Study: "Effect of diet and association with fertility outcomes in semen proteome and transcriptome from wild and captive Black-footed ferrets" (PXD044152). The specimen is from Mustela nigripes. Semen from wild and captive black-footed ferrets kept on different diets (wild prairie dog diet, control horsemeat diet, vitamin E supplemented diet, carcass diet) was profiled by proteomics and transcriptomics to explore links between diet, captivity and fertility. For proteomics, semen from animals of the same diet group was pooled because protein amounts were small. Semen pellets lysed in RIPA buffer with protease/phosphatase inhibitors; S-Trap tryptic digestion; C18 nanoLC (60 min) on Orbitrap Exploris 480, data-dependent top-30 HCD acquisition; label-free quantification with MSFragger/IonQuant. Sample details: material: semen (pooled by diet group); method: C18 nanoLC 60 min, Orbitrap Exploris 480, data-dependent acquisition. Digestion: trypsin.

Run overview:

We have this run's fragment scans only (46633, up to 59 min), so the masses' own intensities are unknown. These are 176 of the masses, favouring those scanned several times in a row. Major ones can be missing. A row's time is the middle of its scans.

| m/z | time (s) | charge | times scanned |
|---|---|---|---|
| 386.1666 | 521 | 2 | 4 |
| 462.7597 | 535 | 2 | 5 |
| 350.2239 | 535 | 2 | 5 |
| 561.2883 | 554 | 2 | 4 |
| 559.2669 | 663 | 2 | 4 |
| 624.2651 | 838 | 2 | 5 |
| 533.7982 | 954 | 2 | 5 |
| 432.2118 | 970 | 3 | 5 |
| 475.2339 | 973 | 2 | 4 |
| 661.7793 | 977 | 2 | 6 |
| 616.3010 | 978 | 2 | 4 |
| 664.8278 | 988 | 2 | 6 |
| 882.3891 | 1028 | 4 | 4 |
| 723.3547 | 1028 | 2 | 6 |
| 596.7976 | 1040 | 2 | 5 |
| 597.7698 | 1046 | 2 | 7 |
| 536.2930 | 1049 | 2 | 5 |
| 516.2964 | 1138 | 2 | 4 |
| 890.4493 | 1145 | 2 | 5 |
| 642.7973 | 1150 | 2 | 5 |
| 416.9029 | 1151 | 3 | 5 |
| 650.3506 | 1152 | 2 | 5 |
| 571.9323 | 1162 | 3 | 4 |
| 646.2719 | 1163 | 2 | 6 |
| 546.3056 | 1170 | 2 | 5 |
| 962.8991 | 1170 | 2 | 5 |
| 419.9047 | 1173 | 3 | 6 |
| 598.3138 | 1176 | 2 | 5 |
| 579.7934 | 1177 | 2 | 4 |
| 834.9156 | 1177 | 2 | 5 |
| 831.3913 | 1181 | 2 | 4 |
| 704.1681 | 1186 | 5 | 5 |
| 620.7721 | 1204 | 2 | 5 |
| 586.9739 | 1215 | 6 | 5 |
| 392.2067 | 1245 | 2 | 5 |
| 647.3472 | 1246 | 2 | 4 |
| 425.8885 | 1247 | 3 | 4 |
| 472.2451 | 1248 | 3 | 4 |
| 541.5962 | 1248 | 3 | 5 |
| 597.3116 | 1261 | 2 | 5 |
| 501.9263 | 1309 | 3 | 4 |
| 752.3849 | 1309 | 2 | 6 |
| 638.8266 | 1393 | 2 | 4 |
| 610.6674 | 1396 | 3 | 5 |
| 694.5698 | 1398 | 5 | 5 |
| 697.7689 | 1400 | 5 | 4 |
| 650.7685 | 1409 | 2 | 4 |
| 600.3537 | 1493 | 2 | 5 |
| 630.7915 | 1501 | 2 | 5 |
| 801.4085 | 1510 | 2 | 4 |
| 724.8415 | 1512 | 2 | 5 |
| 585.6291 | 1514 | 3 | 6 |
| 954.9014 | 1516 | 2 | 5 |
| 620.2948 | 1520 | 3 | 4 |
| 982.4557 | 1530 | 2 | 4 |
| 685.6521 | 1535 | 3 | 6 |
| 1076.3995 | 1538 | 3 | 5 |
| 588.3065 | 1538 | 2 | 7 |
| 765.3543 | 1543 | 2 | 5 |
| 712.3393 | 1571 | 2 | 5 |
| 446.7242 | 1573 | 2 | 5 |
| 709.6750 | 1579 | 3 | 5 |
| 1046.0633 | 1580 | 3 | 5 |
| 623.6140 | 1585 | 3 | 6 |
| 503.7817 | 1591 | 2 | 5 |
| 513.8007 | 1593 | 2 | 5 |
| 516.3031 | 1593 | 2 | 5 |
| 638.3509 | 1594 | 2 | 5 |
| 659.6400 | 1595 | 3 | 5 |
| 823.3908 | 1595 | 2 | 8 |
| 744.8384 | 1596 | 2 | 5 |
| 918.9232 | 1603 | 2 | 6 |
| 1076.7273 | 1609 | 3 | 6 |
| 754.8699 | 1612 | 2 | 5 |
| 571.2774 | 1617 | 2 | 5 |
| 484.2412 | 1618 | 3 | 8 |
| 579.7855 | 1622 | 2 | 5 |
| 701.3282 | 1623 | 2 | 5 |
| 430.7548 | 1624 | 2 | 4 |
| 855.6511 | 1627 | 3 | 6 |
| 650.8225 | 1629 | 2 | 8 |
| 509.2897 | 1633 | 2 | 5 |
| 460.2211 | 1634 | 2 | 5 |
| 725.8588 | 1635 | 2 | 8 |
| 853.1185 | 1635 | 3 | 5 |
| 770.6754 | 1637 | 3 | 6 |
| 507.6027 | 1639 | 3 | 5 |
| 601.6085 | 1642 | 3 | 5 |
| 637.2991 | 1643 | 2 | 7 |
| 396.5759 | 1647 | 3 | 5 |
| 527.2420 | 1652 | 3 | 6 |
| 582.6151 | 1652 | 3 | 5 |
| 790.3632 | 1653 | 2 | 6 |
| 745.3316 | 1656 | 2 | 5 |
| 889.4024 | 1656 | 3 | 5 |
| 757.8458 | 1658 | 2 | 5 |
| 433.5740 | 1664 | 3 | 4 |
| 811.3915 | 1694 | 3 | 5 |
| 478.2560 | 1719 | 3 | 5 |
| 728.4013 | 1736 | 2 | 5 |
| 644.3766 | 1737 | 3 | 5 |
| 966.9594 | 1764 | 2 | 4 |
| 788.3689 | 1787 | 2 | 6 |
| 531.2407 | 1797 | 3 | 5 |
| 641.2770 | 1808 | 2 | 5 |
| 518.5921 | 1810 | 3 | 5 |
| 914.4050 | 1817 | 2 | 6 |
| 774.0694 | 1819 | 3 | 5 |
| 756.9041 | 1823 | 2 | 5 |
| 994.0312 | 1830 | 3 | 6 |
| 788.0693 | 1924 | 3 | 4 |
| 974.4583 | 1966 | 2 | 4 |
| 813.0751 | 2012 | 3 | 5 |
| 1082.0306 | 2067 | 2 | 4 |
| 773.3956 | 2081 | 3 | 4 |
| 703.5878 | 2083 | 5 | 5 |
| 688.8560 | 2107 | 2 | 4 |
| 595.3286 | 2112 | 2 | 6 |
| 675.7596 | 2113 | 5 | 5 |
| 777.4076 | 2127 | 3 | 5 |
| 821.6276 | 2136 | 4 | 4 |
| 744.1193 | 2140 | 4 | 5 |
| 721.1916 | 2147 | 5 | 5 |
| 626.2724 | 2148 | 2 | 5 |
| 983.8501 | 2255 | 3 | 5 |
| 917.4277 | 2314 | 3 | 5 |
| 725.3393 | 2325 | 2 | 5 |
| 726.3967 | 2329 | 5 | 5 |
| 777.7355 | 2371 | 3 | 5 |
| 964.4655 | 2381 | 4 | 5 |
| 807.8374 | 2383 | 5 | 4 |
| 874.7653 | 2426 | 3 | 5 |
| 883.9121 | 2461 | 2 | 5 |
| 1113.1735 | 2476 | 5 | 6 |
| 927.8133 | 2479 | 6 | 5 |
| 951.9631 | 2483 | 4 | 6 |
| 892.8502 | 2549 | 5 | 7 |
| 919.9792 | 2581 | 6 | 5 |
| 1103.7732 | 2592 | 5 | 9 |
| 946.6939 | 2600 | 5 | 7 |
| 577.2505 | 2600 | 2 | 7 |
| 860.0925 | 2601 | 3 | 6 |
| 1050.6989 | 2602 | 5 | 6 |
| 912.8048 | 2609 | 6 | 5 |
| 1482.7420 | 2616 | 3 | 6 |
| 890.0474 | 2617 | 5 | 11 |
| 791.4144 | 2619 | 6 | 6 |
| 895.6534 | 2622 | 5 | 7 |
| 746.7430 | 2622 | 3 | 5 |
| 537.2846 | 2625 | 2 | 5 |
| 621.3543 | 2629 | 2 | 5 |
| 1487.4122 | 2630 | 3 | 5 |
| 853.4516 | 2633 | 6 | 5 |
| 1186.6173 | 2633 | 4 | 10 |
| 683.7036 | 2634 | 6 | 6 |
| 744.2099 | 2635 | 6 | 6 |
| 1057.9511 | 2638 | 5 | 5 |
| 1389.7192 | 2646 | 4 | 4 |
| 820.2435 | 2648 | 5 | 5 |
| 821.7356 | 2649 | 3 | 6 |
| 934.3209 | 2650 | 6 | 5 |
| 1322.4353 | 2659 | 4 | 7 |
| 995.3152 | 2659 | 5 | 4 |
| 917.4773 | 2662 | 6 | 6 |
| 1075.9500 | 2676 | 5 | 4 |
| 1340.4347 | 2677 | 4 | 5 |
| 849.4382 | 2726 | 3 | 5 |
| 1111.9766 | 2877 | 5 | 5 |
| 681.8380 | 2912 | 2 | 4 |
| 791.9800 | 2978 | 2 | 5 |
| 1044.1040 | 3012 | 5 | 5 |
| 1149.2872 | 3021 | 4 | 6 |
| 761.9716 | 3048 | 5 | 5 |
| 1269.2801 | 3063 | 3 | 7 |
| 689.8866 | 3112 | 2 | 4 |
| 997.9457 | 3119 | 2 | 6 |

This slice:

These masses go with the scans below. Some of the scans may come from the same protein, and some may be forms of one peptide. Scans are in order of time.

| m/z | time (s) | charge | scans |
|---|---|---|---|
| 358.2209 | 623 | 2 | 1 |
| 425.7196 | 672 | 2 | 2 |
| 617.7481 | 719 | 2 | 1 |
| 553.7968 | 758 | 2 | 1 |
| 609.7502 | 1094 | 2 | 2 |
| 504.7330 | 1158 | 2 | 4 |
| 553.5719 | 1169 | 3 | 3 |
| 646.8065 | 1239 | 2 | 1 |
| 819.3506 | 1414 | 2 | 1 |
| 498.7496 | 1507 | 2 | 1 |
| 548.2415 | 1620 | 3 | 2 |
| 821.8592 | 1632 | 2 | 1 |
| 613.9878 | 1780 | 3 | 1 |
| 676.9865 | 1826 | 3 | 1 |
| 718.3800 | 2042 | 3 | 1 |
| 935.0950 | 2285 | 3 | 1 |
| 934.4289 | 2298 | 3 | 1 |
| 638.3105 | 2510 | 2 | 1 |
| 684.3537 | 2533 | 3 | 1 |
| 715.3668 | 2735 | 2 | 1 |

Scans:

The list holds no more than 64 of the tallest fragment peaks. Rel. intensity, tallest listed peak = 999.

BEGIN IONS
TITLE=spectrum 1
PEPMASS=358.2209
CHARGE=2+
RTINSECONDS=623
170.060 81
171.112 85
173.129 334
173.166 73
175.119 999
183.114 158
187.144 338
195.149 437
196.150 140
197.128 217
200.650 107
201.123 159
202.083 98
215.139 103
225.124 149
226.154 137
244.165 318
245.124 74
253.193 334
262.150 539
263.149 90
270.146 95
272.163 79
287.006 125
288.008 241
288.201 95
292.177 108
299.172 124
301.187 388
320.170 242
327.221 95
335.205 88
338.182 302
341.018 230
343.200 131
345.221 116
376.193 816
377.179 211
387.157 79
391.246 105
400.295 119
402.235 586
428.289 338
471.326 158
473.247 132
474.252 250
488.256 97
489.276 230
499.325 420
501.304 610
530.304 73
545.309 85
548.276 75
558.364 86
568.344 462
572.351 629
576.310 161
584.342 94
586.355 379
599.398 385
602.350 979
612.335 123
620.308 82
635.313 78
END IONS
Candidate: LTVTGPK
Confidence: good
Close rivals: none found
Protein: Aquaporin-3 (AQP7, A0A8U0N291, Mustela putorius)
Peak labels:
- a2, 187.144
- b2-H2O, 197.128
- b2, 215.139
- y2-H2O, 226.154
- y2, 244.165
- y3, 301.187
- y4, 402.235
- y5, 501.304
- y6-H2O, 584.342
- y6, 602.350

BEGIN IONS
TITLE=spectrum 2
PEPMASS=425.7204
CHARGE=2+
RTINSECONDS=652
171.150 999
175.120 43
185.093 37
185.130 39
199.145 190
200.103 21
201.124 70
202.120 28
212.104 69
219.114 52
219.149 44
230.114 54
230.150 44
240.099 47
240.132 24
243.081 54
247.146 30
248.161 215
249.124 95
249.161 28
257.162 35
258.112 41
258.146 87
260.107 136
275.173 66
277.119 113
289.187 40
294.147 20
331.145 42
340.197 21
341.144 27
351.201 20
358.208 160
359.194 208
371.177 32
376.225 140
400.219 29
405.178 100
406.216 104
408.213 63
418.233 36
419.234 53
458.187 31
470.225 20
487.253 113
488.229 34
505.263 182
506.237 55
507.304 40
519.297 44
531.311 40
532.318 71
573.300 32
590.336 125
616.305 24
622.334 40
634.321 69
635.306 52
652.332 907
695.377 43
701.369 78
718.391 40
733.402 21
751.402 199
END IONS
Candidate: MQAIMQK as its M+1 isotope
Confidence: good
Close rivals: none found
Protein: Aquaporin-3 (AQP7, A0A8U0N291, Mustela putorius)
Peak labels:
- b2-NH3, 243.081
- y2-H2O, 257.162
- y2-NH3, 258.146
- b2, 260.107
- y2, 275.173
- b3, 331.145
- y3, 406.216
- y4, 519.297
- y5-NH3, 573.300
- y5, 590.336
- y6-NH3, 701.369
- y6, 718.391

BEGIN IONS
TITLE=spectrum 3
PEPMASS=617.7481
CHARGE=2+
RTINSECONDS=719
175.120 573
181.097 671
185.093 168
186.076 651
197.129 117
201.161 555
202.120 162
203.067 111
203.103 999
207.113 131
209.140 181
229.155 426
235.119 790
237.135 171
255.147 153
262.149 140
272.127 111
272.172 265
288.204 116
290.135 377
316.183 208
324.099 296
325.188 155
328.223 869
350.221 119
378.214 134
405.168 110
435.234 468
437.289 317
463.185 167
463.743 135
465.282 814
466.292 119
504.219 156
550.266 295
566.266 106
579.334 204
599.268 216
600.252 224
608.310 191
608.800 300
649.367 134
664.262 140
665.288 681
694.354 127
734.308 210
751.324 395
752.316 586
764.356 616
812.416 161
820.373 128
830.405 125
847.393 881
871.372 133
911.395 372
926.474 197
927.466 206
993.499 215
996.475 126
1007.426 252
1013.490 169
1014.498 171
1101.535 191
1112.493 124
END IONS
Candidate: YC(cam)M(ox)VDDYPR
Confidence: firm
Close rivals: none found
Protein: Epididymal sperm-binding protein 1 (ELSPBP1, M3XZ35, Mustela putorius)
Peak labels:
- y1, 175.120
- y2-NH3, 255.147
- y2, 272.172
- b2, 324.099
- y3, 435.234
- y4, 550.266
- y5, 665.288
- y6, 764.356
- y7-CH4SO, 847.393
- y7, 911.395
- y8-CH4SO, 1007.426

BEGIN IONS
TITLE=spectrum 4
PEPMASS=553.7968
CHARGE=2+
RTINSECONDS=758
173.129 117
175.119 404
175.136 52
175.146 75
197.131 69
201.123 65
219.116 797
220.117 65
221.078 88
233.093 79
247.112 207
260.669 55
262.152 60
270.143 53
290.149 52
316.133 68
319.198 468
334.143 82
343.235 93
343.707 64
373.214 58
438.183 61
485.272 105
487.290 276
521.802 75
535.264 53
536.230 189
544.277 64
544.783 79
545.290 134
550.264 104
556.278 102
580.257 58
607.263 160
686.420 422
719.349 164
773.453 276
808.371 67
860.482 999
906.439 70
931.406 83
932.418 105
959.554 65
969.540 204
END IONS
Candidate: M(ox)VSSPTVITR
Confidence: good
Close rivals: none found
Protein: Aquaporin-3 (AQP7, A0A8U0N291, Mustela putorius)
Peak labels:
- TV-CO internal, 173.129
- y1, 175.119
- TV internal, 201.123
- a2, 219.116
- b2, 247.112
- b3-CH4SO, 270.143
- b3-H2O, 316.133
- b3, 334.143
- parent-CH4SO^2, 521.802
- parent-NH3^2, 545.290
- y6, 686.420
- y7, 773.453
- y8, 860.482
- y9, 959.554

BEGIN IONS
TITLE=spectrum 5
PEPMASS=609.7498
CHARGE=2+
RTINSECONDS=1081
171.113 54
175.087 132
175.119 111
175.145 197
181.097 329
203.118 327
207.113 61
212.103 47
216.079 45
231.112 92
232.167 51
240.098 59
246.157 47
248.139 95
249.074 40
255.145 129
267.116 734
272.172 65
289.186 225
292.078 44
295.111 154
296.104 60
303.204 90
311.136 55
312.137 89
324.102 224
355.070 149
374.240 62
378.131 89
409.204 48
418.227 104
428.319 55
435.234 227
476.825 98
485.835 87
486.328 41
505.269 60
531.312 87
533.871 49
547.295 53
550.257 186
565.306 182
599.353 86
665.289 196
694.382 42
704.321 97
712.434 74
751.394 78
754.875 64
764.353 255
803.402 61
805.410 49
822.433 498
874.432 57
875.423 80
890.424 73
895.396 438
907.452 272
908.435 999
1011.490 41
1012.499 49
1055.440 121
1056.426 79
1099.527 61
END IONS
Compared with scan 3, this peptide measures about 16.00 Da lighter. Shared peaks include that scan's b2, y1, y2, y3, y4, y5 and y6. Shifted by that mass: scan 3's y7 to 895.396.
Candidate: YC(cam)MVDDYPR
Confidence: firm
Close rivals: none found
Protein: Epididymal sperm-binding protein 1 (ELSPBP1, M3XZ35, Mustela putorius)
Peak labels:
- y1, 175.119
- y2-NH3, 255.145
- y2, 272.172
- a2, 296.104
- b2, 324.102
- y3, 435.234
- y4, 550.257
- y5, 665.289
- y6, 764.353
- y7, 895.396
- y8, 1055.440

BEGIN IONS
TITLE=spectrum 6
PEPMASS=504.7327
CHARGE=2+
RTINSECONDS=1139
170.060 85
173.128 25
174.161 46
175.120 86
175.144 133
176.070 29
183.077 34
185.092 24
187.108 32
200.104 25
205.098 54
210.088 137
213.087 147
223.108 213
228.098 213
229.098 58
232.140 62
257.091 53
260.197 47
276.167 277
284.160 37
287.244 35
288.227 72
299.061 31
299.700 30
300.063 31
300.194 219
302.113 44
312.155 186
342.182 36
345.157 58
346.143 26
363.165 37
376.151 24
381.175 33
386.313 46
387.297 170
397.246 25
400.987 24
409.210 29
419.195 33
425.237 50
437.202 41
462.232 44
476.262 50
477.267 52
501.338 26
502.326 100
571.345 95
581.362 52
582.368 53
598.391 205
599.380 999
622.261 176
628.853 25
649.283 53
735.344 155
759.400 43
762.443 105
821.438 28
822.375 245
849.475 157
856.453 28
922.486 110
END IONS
Candidate: WSLC(cam)ADTR
Confidence: firm
Close rivals: none found
Protein: Epididymal sperm-binding protein 1 (ELSPBP1, M3XZ35, Mustela putorius)
Peak labels:
- y1, 175.120
- y4-NH3^2, 223.108
- y2, 276.167
- LC(cam)A internal, 345.157
- y4, 462.232
- y5, 622.261
- y6, 735.344
- y7, 822.375

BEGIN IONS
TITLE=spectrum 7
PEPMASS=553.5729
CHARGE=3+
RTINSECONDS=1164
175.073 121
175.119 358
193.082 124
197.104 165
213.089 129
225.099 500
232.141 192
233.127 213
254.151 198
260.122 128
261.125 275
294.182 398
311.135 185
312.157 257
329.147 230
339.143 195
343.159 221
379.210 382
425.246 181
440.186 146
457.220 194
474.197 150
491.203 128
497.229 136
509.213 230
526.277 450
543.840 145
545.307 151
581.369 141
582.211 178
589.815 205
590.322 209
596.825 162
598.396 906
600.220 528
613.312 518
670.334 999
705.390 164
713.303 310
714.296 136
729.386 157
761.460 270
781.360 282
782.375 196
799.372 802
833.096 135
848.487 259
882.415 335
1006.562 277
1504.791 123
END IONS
Candidate: SHNTC(cam)IM(ox)EGSFFGR
Confidence: firm
Close rivals: none found
Protein: Epididymal sperm-binding protein 1 (ELSPBP1, M3XZ35, Mustela putorius)
Peak labels:
- y1, 175.119
- a2, 197.104
- b2, 225.099
- y2, 232.141
- b3, 339.143
- y3, 379.210
- b4, 440.186
- y4, 526.277
- b5-H2O, 582.211
- b5, 600.220
- y5, 613.312
- y6, 670.334
- b6, 713.303
- b12^2, 714.296
- y7-H2O, 781.360
- y7, 799.372
- y8-CH4SO, 882.415

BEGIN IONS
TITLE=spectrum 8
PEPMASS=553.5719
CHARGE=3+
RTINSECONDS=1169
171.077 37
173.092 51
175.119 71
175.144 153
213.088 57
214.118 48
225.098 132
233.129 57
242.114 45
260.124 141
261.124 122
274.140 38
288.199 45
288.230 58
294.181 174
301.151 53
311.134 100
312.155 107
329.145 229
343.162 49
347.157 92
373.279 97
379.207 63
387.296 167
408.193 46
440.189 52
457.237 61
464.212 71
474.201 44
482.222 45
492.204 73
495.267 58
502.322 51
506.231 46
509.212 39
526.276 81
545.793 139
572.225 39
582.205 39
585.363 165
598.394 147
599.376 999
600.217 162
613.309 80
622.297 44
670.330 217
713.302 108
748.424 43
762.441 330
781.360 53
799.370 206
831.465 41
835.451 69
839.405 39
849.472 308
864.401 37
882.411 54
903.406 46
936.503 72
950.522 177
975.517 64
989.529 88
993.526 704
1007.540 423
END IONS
Same precursor as scan 7 and at about the same time. The peaks in common include scan 7's b5, b6, y1, y3, y4, y5, y6 and y7.
Candidate: SHNTC(cam)IM(ox)EGSFFGR
Confidence: firm
Close rivals: none found
Protein: Epididymal sperm-binding protein 1 (ELSPBP1, M3XZ35, Mustela putorius)
Peak labels:
- y1, 175.119
- b2, 225.098
- y3, 379.207
- b4, 440.189
- y4, 526.276
- a5, 572.225
- b5-H2O, 582.205
- b5, 600.217
- y5, 613.309
- y6, 670.330
- b6, 713.302
- y7-H2O, 781.360
- y7, 799.370
- y8-CH4SO, 882.411

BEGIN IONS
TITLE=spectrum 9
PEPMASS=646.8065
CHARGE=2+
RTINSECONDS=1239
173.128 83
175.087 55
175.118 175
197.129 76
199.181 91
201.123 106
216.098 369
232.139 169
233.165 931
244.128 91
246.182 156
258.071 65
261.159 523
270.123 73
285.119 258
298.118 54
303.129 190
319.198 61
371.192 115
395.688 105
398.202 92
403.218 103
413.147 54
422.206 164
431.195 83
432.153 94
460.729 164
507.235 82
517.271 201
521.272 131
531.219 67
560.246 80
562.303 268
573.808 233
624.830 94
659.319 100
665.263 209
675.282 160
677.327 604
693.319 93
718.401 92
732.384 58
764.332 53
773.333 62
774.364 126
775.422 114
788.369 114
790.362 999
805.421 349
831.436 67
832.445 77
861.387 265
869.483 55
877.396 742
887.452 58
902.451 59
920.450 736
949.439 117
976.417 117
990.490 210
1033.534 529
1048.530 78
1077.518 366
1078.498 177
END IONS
Candidate: TNSLSPWC(cam)ATR
Confidence: firm
Close rivals: none found
Protein: Epididymal sperm-binding protein 1 (ELSPBP1, M3XZ35, Mustela putorius)
Peak labels:
- y1, 175.118
- b2, 216.098
- b3-H2O, 285.119
- b3, 303.129
- y6^2, 395.688
- b4-H2O, 398.202
- y4, 507.235
- y5, 693.319
- y6-NH3, 773.333
- y6, 790.362
- y7, 877.396
- y8, 990.490
- y9, 1077.518

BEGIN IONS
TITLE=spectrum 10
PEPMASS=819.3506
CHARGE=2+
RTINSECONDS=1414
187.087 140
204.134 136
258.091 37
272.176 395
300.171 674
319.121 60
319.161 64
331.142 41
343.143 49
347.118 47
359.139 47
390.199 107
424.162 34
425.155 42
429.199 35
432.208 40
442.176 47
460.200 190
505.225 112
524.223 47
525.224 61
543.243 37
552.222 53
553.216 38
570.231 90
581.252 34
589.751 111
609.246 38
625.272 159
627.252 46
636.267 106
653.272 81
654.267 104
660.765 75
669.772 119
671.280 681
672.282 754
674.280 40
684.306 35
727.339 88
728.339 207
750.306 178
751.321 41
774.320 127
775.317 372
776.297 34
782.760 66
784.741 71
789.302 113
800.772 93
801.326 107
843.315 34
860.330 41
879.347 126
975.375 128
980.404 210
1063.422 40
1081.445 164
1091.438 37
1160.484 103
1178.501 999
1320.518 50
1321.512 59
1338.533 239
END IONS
Candidate: LWC(cam)PTTENMDADGK
Confidence: firm
Close rivals: none found
Protein: Epididymal sperm-binding protein 1 (ELSPBP1, M3XZ35, Mustela putorius)
Peak labels:
- y2, 204.134
- C(cam)P internal, 258.091
- a2, 272.176
- b2, 300.171
- WC(cam)-CO internal, 319.121
- y3, 319.161
- WC(cam) internal, 347.118
- C(cam)PT internal, 359.139
- y4, 390.199
- PTTE internal, 429.199
- a3, 432.208
- b3, 460.200
- y5, 505.225
- PTTEN internal, 543.243
- y11^2, 589.751
- y6, 636.267
- y12-H2O^2, 660.765
- y12^2, 669.772
- PTTENM internal, 674.280
- y7, 750.306
- y8, 879.347
- y9, 980.404
- y10, 1081.445
- y11-H2O, 1160.484
- y11, 1178.501
- y12-H2O, 1320.518
- y12-NH3, 1321.512
- y12, 1338.533

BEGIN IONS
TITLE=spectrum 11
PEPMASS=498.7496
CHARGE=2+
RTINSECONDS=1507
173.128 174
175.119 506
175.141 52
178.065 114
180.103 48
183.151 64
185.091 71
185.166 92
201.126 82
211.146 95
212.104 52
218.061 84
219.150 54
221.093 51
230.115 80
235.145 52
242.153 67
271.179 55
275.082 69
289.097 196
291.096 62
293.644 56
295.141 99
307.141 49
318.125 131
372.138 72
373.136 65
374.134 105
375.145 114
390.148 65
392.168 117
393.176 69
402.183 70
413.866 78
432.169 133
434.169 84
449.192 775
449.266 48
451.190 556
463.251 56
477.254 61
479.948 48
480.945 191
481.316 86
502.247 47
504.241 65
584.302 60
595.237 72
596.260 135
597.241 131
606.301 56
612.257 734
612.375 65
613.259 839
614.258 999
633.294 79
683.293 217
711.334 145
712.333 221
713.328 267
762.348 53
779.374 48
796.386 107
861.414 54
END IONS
Candidate: SLISFGGC(cam)R
Confidence: firm
Close rivals: none found
Protein: Keratin, type II cytoskeletal 78 (KRT78, A0A8U0NCB1, Mustela putorius) (or a close relative)
Peak labels:
- a2, 173.128
- y1, 175.119
- b2, 201.126
- GGC(cam) internal, 275.082
- y2-NH3, 318.125
- y3-NH3, 375.145
- y3, 392.168
- y4-NH3, 432.169
- y4, 449.192
- y5, 596.260
- y6, 683.293
- y7, 796.386

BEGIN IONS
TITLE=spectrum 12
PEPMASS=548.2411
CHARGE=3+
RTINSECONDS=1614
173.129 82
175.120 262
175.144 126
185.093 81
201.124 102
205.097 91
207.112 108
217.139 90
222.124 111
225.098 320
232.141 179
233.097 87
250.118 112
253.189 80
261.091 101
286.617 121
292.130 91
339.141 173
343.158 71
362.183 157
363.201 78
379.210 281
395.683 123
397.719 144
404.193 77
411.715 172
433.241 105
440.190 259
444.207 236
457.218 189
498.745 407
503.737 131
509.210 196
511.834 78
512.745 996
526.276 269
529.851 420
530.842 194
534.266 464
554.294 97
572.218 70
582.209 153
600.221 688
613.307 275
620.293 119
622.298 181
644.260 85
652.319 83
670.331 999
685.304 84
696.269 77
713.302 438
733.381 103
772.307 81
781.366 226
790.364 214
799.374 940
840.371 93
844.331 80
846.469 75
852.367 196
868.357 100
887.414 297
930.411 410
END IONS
Against scan 8, the neutral mass is about 15.99 Da lighter. Recurring here: scan 8's b5, b6, y1, y3, y4, y5, y6 and y7.
Candidate: SHNTC(cam)IMEGSFFGR
Confidence: firm
Close rivals: none found
Protein: Epididymal sperm-binding protein 1 (ELSPBP1, M3XZ35, Mustela putorius)
Peak labels:
- y1, 175.120
- FG internal, 205.097
- b2, 225.098
- y2, 232.141
- ME-CO internal, 233.097
- ME internal, 261.091
- GSF internal, 292.130
- b3, 339.141
- y3-NH3, 362.183
- y3, 379.210
- b4, 440.190
- y4, 526.276
- b5-H2O, 582.209
- b5, 600.221
- y5, 613.307
- y6-H2O, 652.319
- y6, 670.331
- a6, 685.304
- b6-NH3, 696.269
- b6, 713.302
- y7-H2O, 781.366
- y7, 799.374
- y8, 930.411

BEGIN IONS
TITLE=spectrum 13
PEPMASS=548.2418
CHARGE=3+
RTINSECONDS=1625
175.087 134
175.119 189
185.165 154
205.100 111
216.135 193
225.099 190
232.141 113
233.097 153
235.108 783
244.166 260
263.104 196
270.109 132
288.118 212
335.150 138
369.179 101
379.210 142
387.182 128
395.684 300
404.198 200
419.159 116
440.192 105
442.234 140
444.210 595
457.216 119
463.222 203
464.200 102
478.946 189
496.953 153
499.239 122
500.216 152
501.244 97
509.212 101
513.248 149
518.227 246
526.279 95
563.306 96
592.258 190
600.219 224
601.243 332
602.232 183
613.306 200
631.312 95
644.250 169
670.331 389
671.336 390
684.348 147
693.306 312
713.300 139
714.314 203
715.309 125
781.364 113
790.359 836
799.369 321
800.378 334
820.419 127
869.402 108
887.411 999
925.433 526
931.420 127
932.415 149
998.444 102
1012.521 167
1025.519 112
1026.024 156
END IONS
The same precursor as scan 12 and at about the same time. Shared peaks include that scan's b6, y1, y2, y3, y4, y5, y6 and y7.
Candidate: SHNTC(cam)IMEGSFFGR
Confidence: firm
Close rivals: none found
Protein: Epididymal sperm-binding protein 1 (ELSPBP1, M3XZ35, Mustela putorius)
Peak labels:
- y1, 175.119
- b2, 225.099
- y2, 232.141
- y3, 379.210
- b4, 440.192
- y9-H2O^2, 513.248
- y4, 526.279
- b5, 600.219
- y5, 613.306
- y6, 670.331
- b6, 713.300
- y7-H2O, 781.364
- y7, 799.369

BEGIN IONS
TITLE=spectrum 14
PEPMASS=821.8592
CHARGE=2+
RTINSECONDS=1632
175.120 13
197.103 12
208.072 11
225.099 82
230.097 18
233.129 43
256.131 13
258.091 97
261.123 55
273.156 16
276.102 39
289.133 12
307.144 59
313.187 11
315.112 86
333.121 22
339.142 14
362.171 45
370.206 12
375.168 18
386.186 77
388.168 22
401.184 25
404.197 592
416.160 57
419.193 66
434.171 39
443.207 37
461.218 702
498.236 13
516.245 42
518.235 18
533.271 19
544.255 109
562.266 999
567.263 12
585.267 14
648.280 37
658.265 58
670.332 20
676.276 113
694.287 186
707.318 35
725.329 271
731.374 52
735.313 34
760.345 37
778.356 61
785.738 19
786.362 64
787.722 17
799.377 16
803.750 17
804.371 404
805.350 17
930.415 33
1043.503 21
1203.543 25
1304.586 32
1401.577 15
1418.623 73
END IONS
The same neutral mass as scan 13, at another charge and at about the same time. Recurring here: scan 13's b2, y1, y6 and y7.
Candidate: SHNTC(cam)IMEGSFFGR
Confidence: good
Close rivals: none found
Protein: Epididymal sperm-binding protein 1 (ELSPBP1, M3XZ35, Mustela putorius)
Peak labels:
- y1, 175.120
- a2, 197.103
- b2, 225.099
- b3, 339.142
- y6, 670.332
- y13^2, 778.356
- y7, 799.377
- y8, 930.415
- y9, 1043.503
- y10, 1203.543
- y11, 1304.586
- y12, 1418.623

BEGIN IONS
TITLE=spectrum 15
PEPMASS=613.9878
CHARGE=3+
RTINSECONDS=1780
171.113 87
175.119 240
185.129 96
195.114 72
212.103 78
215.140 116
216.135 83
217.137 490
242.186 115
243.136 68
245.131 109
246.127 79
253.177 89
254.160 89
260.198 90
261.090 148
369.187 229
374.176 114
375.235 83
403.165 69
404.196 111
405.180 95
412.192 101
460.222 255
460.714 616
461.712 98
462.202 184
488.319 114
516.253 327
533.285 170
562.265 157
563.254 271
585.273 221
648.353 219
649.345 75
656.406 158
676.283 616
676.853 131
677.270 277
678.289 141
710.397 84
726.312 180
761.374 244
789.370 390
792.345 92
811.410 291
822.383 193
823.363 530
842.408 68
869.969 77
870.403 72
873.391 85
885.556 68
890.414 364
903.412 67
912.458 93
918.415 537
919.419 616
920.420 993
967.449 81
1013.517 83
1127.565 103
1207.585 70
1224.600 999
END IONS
Candidate: LMELKPNTTYC(cam)LTVR as its M+1 isotope
Confidence: firm
Close rivals: none found
Protein: Fibronectin type III domain containing 8 (FNDC8, M3YTV9, Mustela putorius)
Peak labels:
- y1, 175.119
- a2, 217.137
- b2, 245.131
- b3, 374.176
- y3, 375.235
- y4, 488.319
- y5, 648.353
- y11^2, 676.853
- y6, 811.410
- y7, 912.458
- y8, 1013.517
- y9, 1127.565
- y10-NH3, 1207.585
- y10, 1224.600

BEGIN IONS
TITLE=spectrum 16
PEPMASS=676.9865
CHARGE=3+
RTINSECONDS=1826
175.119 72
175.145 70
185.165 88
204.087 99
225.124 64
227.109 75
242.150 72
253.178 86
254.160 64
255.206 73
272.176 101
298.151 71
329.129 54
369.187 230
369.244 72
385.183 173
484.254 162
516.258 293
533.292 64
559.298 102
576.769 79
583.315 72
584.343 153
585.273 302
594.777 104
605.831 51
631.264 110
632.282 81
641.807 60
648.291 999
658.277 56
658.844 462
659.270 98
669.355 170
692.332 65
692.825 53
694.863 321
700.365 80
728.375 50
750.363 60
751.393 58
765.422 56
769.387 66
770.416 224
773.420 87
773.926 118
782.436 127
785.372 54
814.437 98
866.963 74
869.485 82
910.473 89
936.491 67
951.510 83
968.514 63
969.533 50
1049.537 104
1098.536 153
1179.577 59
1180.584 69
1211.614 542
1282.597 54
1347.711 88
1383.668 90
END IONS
Candidate: LWC(cam)SVTSSFDEKQQWK
Confidence: tentative
Close rivals: none found
Protein: Epididymal sperm-binding protein 1 (ELSPBP1, M3XZ35, Mustela putorius), if the peptide is right
Peak labels:
- a2, 272.176
- y10^2, 641.807
- y11^2, 692.332
- y5-NH3, 700.365
- y13^2, 785.372
- y10, 1282.597
- y11, 1383.668

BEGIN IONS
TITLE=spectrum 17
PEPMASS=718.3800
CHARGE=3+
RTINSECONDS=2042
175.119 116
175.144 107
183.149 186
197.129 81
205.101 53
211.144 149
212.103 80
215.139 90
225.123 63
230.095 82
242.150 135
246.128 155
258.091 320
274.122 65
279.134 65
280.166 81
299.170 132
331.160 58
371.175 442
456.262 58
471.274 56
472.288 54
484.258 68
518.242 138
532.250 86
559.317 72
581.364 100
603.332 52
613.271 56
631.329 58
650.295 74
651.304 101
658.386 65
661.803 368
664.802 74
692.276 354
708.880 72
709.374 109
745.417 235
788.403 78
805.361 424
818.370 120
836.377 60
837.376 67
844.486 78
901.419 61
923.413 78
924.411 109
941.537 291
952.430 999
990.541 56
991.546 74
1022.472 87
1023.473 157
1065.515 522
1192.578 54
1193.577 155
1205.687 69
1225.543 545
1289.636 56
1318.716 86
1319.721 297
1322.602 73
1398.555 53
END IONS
Candidate: TMPNPATTSPLTPVSVSPTVR
Confidence: good
Close rivals: none found
Protein: Aquaporin-3 (AQP7, A0A8U0N291, Mustela putorius)
Peak labels:
- y1, 175.119
- a2, 205.101
- y5^2, 280.166
- y9^2, 471.274
- y4, 472.288
- y5, 559.317
- y6, 658.386
- y7, 745.417
- y8, 844.486
- y9, 941.537
Further peaks fit a co-eluting peptide: LPC(cam)IFIC(cam)ENNR (2+), giving b2 211.144, b3 371.175, b4 484.258, y4 532.250, b5 631.329, y5 692.276, y6 805.361, y7 952.430, y8 1065.515, y9 1225.543, y10 1322.602

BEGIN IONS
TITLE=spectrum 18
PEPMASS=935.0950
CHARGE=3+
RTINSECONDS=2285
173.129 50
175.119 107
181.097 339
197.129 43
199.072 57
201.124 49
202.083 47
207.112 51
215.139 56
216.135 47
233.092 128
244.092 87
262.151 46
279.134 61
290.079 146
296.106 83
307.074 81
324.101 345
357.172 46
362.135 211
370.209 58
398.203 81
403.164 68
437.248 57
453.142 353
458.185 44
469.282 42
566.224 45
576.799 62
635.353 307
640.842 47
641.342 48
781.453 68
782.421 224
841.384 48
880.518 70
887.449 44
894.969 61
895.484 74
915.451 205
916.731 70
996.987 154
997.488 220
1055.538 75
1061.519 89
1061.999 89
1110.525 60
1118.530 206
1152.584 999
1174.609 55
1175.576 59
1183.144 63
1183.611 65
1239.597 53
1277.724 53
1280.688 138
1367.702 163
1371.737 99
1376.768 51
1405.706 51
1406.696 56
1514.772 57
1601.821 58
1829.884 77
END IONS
Candidate: YC(cam)EINEYGGNSFSKPC(cam)IFPSIYR as its M+2 isotope
Confidence: firm
Close rivals: none found
Protein: Epididymal sperm-binding protein 1 (ELSPBP1, M3XZ35, Mustela putorius)
Peak labels:
- SI-CO internal, 173.129
- y1, 175.119
- SI internal, 201.124
- NS internal, 202.083
- SK internal, 216.135
- NE internal, 244.092
- C(cam)E internal, 290.079
- a2, 296.106
- b2, 324.101
- C(cam)EI internal, 403.164
- b3, 453.142
- b4, 566.224
- y9^2, 576.799
- y5, 635.353
- y10^2, 640.842
- y10^2 13C, 641.342
- y6, 782.421
- y16^2, 915.451
- y17^2, 996.987
- y17^2 13C, 997.488
- y8, 1055.538
- y18^2, 1061.519
- y19^2, 1118.530
- y9, 1152.584
- y21^2, 1239.597
- y10, 1280.688
- y11, 1367.702
- y12, 1514.772
- y13, 1601.821
- y16, 1829.884

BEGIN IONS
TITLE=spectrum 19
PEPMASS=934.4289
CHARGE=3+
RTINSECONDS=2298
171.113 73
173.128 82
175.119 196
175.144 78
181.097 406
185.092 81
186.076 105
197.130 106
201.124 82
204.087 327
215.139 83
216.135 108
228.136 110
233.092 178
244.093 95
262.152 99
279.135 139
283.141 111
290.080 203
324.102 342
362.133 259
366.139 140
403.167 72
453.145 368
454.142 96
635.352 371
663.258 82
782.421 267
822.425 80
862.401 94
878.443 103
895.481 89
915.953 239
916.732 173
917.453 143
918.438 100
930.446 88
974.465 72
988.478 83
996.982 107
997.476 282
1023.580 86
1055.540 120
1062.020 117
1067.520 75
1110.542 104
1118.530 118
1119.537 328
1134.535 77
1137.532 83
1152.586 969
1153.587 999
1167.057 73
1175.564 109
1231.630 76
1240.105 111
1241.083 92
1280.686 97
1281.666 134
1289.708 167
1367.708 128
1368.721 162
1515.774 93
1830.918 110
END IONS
Candidate: YC(cam)EINEYGGNSFSKPC(cam)IFPSIYR
Confidence: firm
Close rivals: none found
Protein: Epididymal sperm-binding protein 1 (ELSPBP1, M3XZ35, Mustela putorius)
Peak labels:
- y1, 175.119
- b2, 324.102
- C(cam)EI internal, 403.167
- b3, 453.145
- y5, 635.352
- y6, 782.421
- y17-NH3^2, 988.478
- y17^2, 996.982
- y8, 1055.540
- y19^2, 1118.530
- y9, 1152.586
- y9 13C, 1153.587
- y10, 1280.686
- y11, 1367.708
- y11 13C, 1368.721

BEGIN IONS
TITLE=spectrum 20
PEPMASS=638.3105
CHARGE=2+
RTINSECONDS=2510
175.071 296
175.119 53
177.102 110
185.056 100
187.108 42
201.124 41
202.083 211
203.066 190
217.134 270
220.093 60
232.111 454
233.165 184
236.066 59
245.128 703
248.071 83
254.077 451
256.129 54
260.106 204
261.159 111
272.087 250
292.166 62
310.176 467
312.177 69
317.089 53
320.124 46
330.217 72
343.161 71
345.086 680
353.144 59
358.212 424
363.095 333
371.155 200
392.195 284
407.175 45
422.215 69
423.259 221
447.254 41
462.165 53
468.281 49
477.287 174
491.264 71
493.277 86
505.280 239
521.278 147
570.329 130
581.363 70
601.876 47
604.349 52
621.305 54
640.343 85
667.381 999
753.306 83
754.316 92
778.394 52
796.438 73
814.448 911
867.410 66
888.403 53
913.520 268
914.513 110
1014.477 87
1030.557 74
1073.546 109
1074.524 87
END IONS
Candidate: DSC(cam)VFPFIYK
Confidence: firm
Close rivals: none found
Protein: Epididymal sperm-binding protein 1 (ELSPBP1, M3XZ35, Mustela putorius)
Peak labels:
- a2, 175.071
- b2-H2O, 185.056
- b2, 203.066
- FP-CO internal, 217.134
- C(cam)V-CO internal, 232.111
- FI-CO internal, 233.165
- FP internal, 245.128
- SC(cam) internal, 248.071
- C(cam)V internal, 260.106
- FI internal, 261.159
- y2-H2O, 292.166
- y2, 310.176
- b3-H2O, 345.086
- PFI internal, 358.212
- b3, 363.095
- FPF internal, 392.195
- C(cam)VF internal, 407.175
- y3, 423.259
- b4, 462.165
- VFPF internal, 491.264
- FPFI internal, 505.280
- PFIY internal, 521.278
- y4, 570.329
- y5, 667.381
- y6, 814.448
- y7, 913.520
- y8, 1073.546

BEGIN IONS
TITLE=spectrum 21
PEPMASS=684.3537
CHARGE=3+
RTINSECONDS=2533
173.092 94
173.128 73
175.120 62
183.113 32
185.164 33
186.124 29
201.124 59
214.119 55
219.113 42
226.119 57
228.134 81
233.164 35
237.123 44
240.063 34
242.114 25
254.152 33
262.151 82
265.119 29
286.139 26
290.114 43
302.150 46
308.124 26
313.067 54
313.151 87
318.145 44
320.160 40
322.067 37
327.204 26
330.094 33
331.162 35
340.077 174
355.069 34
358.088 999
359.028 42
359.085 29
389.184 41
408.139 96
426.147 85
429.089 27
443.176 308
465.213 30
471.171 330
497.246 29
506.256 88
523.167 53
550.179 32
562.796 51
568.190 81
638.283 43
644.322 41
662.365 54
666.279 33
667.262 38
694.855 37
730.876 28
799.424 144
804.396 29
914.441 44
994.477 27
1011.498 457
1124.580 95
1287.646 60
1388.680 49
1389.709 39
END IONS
Candidate: ATASIFATYLPDHSTLWR as its M+1 isotope
Confidence: firm
Close rivals: none found
Protein: Aquaporin-3 (AQP7, A0A8U0N291, Mustela putorius)
Peak labels:
- b2, 173.092
- y1, 175.120
- b3-H2O, 226.119
- FAT-H2O internal, 302.150
- b4-H2O, 313.151
- FAT internal, 320.160
- b4, 331.162
- y8-H2O^2, 497.246
- y8^2, 506.256
- y9^2, 562.796
- y10^2, 644.322
- y5, 662.365
- b13^2, 694.855
- y6, 799.424
- y7, 914.441
- y8-NH3, 994.477
- y8, 1011.498
- y9, 1124.580
- y10, 1287.646
- b13, 1388.680

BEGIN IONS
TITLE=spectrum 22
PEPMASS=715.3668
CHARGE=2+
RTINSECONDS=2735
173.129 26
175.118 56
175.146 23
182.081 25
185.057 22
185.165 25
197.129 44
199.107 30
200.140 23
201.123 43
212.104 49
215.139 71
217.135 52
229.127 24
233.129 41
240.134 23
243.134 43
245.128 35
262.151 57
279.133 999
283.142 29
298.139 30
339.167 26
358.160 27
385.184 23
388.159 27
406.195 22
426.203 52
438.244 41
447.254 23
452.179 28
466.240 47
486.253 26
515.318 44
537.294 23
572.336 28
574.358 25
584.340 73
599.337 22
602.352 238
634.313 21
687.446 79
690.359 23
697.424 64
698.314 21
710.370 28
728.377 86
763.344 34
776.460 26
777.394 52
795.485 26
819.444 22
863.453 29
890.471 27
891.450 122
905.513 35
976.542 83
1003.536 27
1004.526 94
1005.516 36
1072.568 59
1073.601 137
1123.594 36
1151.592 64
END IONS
Candidate: KLEDLEYLFPY
Confidence: firm
Close rivals: none found
Protein: Fibronectin type III domain containing 8 (FNDC8, M3YTV9, Mustela putorius)
Peak labels:
- y1, 182.081
- y2, 279.133
- LED internal, 358.160
- LEY internal, 406.195
- y3, 426.203
- b4, 486.253
- b5, 599.337
- b6-H2O, 710.370
- b6, 728.377
- a7, 863.453
- b7, 891.450
- b8, 1004.526
- a9, 1123.594
- b9, 1151.592

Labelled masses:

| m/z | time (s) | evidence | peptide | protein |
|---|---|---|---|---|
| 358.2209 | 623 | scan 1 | LTVTGPK | AQP7 |
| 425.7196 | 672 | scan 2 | MQAIMQK as its M+1 isotope | AQP7 |
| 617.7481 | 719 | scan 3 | YC(cam)M(ox)VDDYPR | ELSPBP1 |
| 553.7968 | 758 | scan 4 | M(ox)VSSPTVITR | AQP7 |
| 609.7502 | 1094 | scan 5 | YC(cam)MVDDYPR | ELSPBP1 |
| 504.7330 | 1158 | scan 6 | WSLC(cam)ADTR | ELSPBP1 |
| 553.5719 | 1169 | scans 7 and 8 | SHNTC(cam)IM(ox)EGSFFGR | ELSPBP1 |
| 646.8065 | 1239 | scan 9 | TNSLSPWC(cam)ATR | ELSPBP1 |
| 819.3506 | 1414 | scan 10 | LWC(cam)PTTENMDADGK | ELSPBP1 |
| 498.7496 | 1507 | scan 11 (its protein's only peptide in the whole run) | SLISFGGC(cam)R | KRT78 (or a close relative) (rests on one peptide) |
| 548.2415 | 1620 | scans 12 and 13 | SHNTC(cam)IMEGSFFGR | ELSPBP1 |
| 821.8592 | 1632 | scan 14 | SHNTC(cam)IMEGSFFGR | ELSPBP1 |
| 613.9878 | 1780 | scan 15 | LMELKPNTTYC(cam)LTVR as its M+1 isotope | FNDC8 |
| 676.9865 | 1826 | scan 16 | LWC(cam)SVTSSFDEKQQWK (uncertain) | ELSPBP1, if the peptide is right |
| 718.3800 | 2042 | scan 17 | TMPNPATTSPLTPVSVSPTVR | AQP7 |
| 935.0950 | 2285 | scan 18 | YC(cam)EINEYGGNSFSKPC(cam)IFPSIYR as its M+2 isotope | ELSPBP1 |
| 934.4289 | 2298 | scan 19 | YC(cam)EINEYGGNSFSKPC(cam)IFPSIYR | ELSPBP1 |
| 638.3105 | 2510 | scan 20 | DSC(cam)VFPFIYK | ELSPBP1 |
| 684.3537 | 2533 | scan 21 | ATASIFATYLPDHSTLWR as its M+1 isotope | AQP7 |
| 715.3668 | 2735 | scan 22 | KLEDLEYLFPY | FNDC8 |

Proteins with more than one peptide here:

- Scans 1, 2, 4, 17 and 21: 5 peptides of Aquaporin-3 (AQP7, A0A8U0N291, Mustela putorius). These scans cover residues 15-31, 146-170 and 303-323 of its 337 residues.
- Scans 3, 5, 6, 7, 8, 9, 10, 12, 13, 14, 18, 19 and 20: 7 peptides of Epididymal sperm-binding protein 1 (ELSPBP1, M3XZ35, Mustela putorius). These scans cover residues 52-61, 71-81, 90-98, 109-122, 139-161 and 176-197 of its 248 residues. Scan 16 may belong here too.
- Scans 15 and 22: 2 peptides of Fibronectin type III domain containing 8 (FNDC8, M3YTV9, Mustela putorius). These scans cover residues 243-257 and 312-322 of its 322 residues.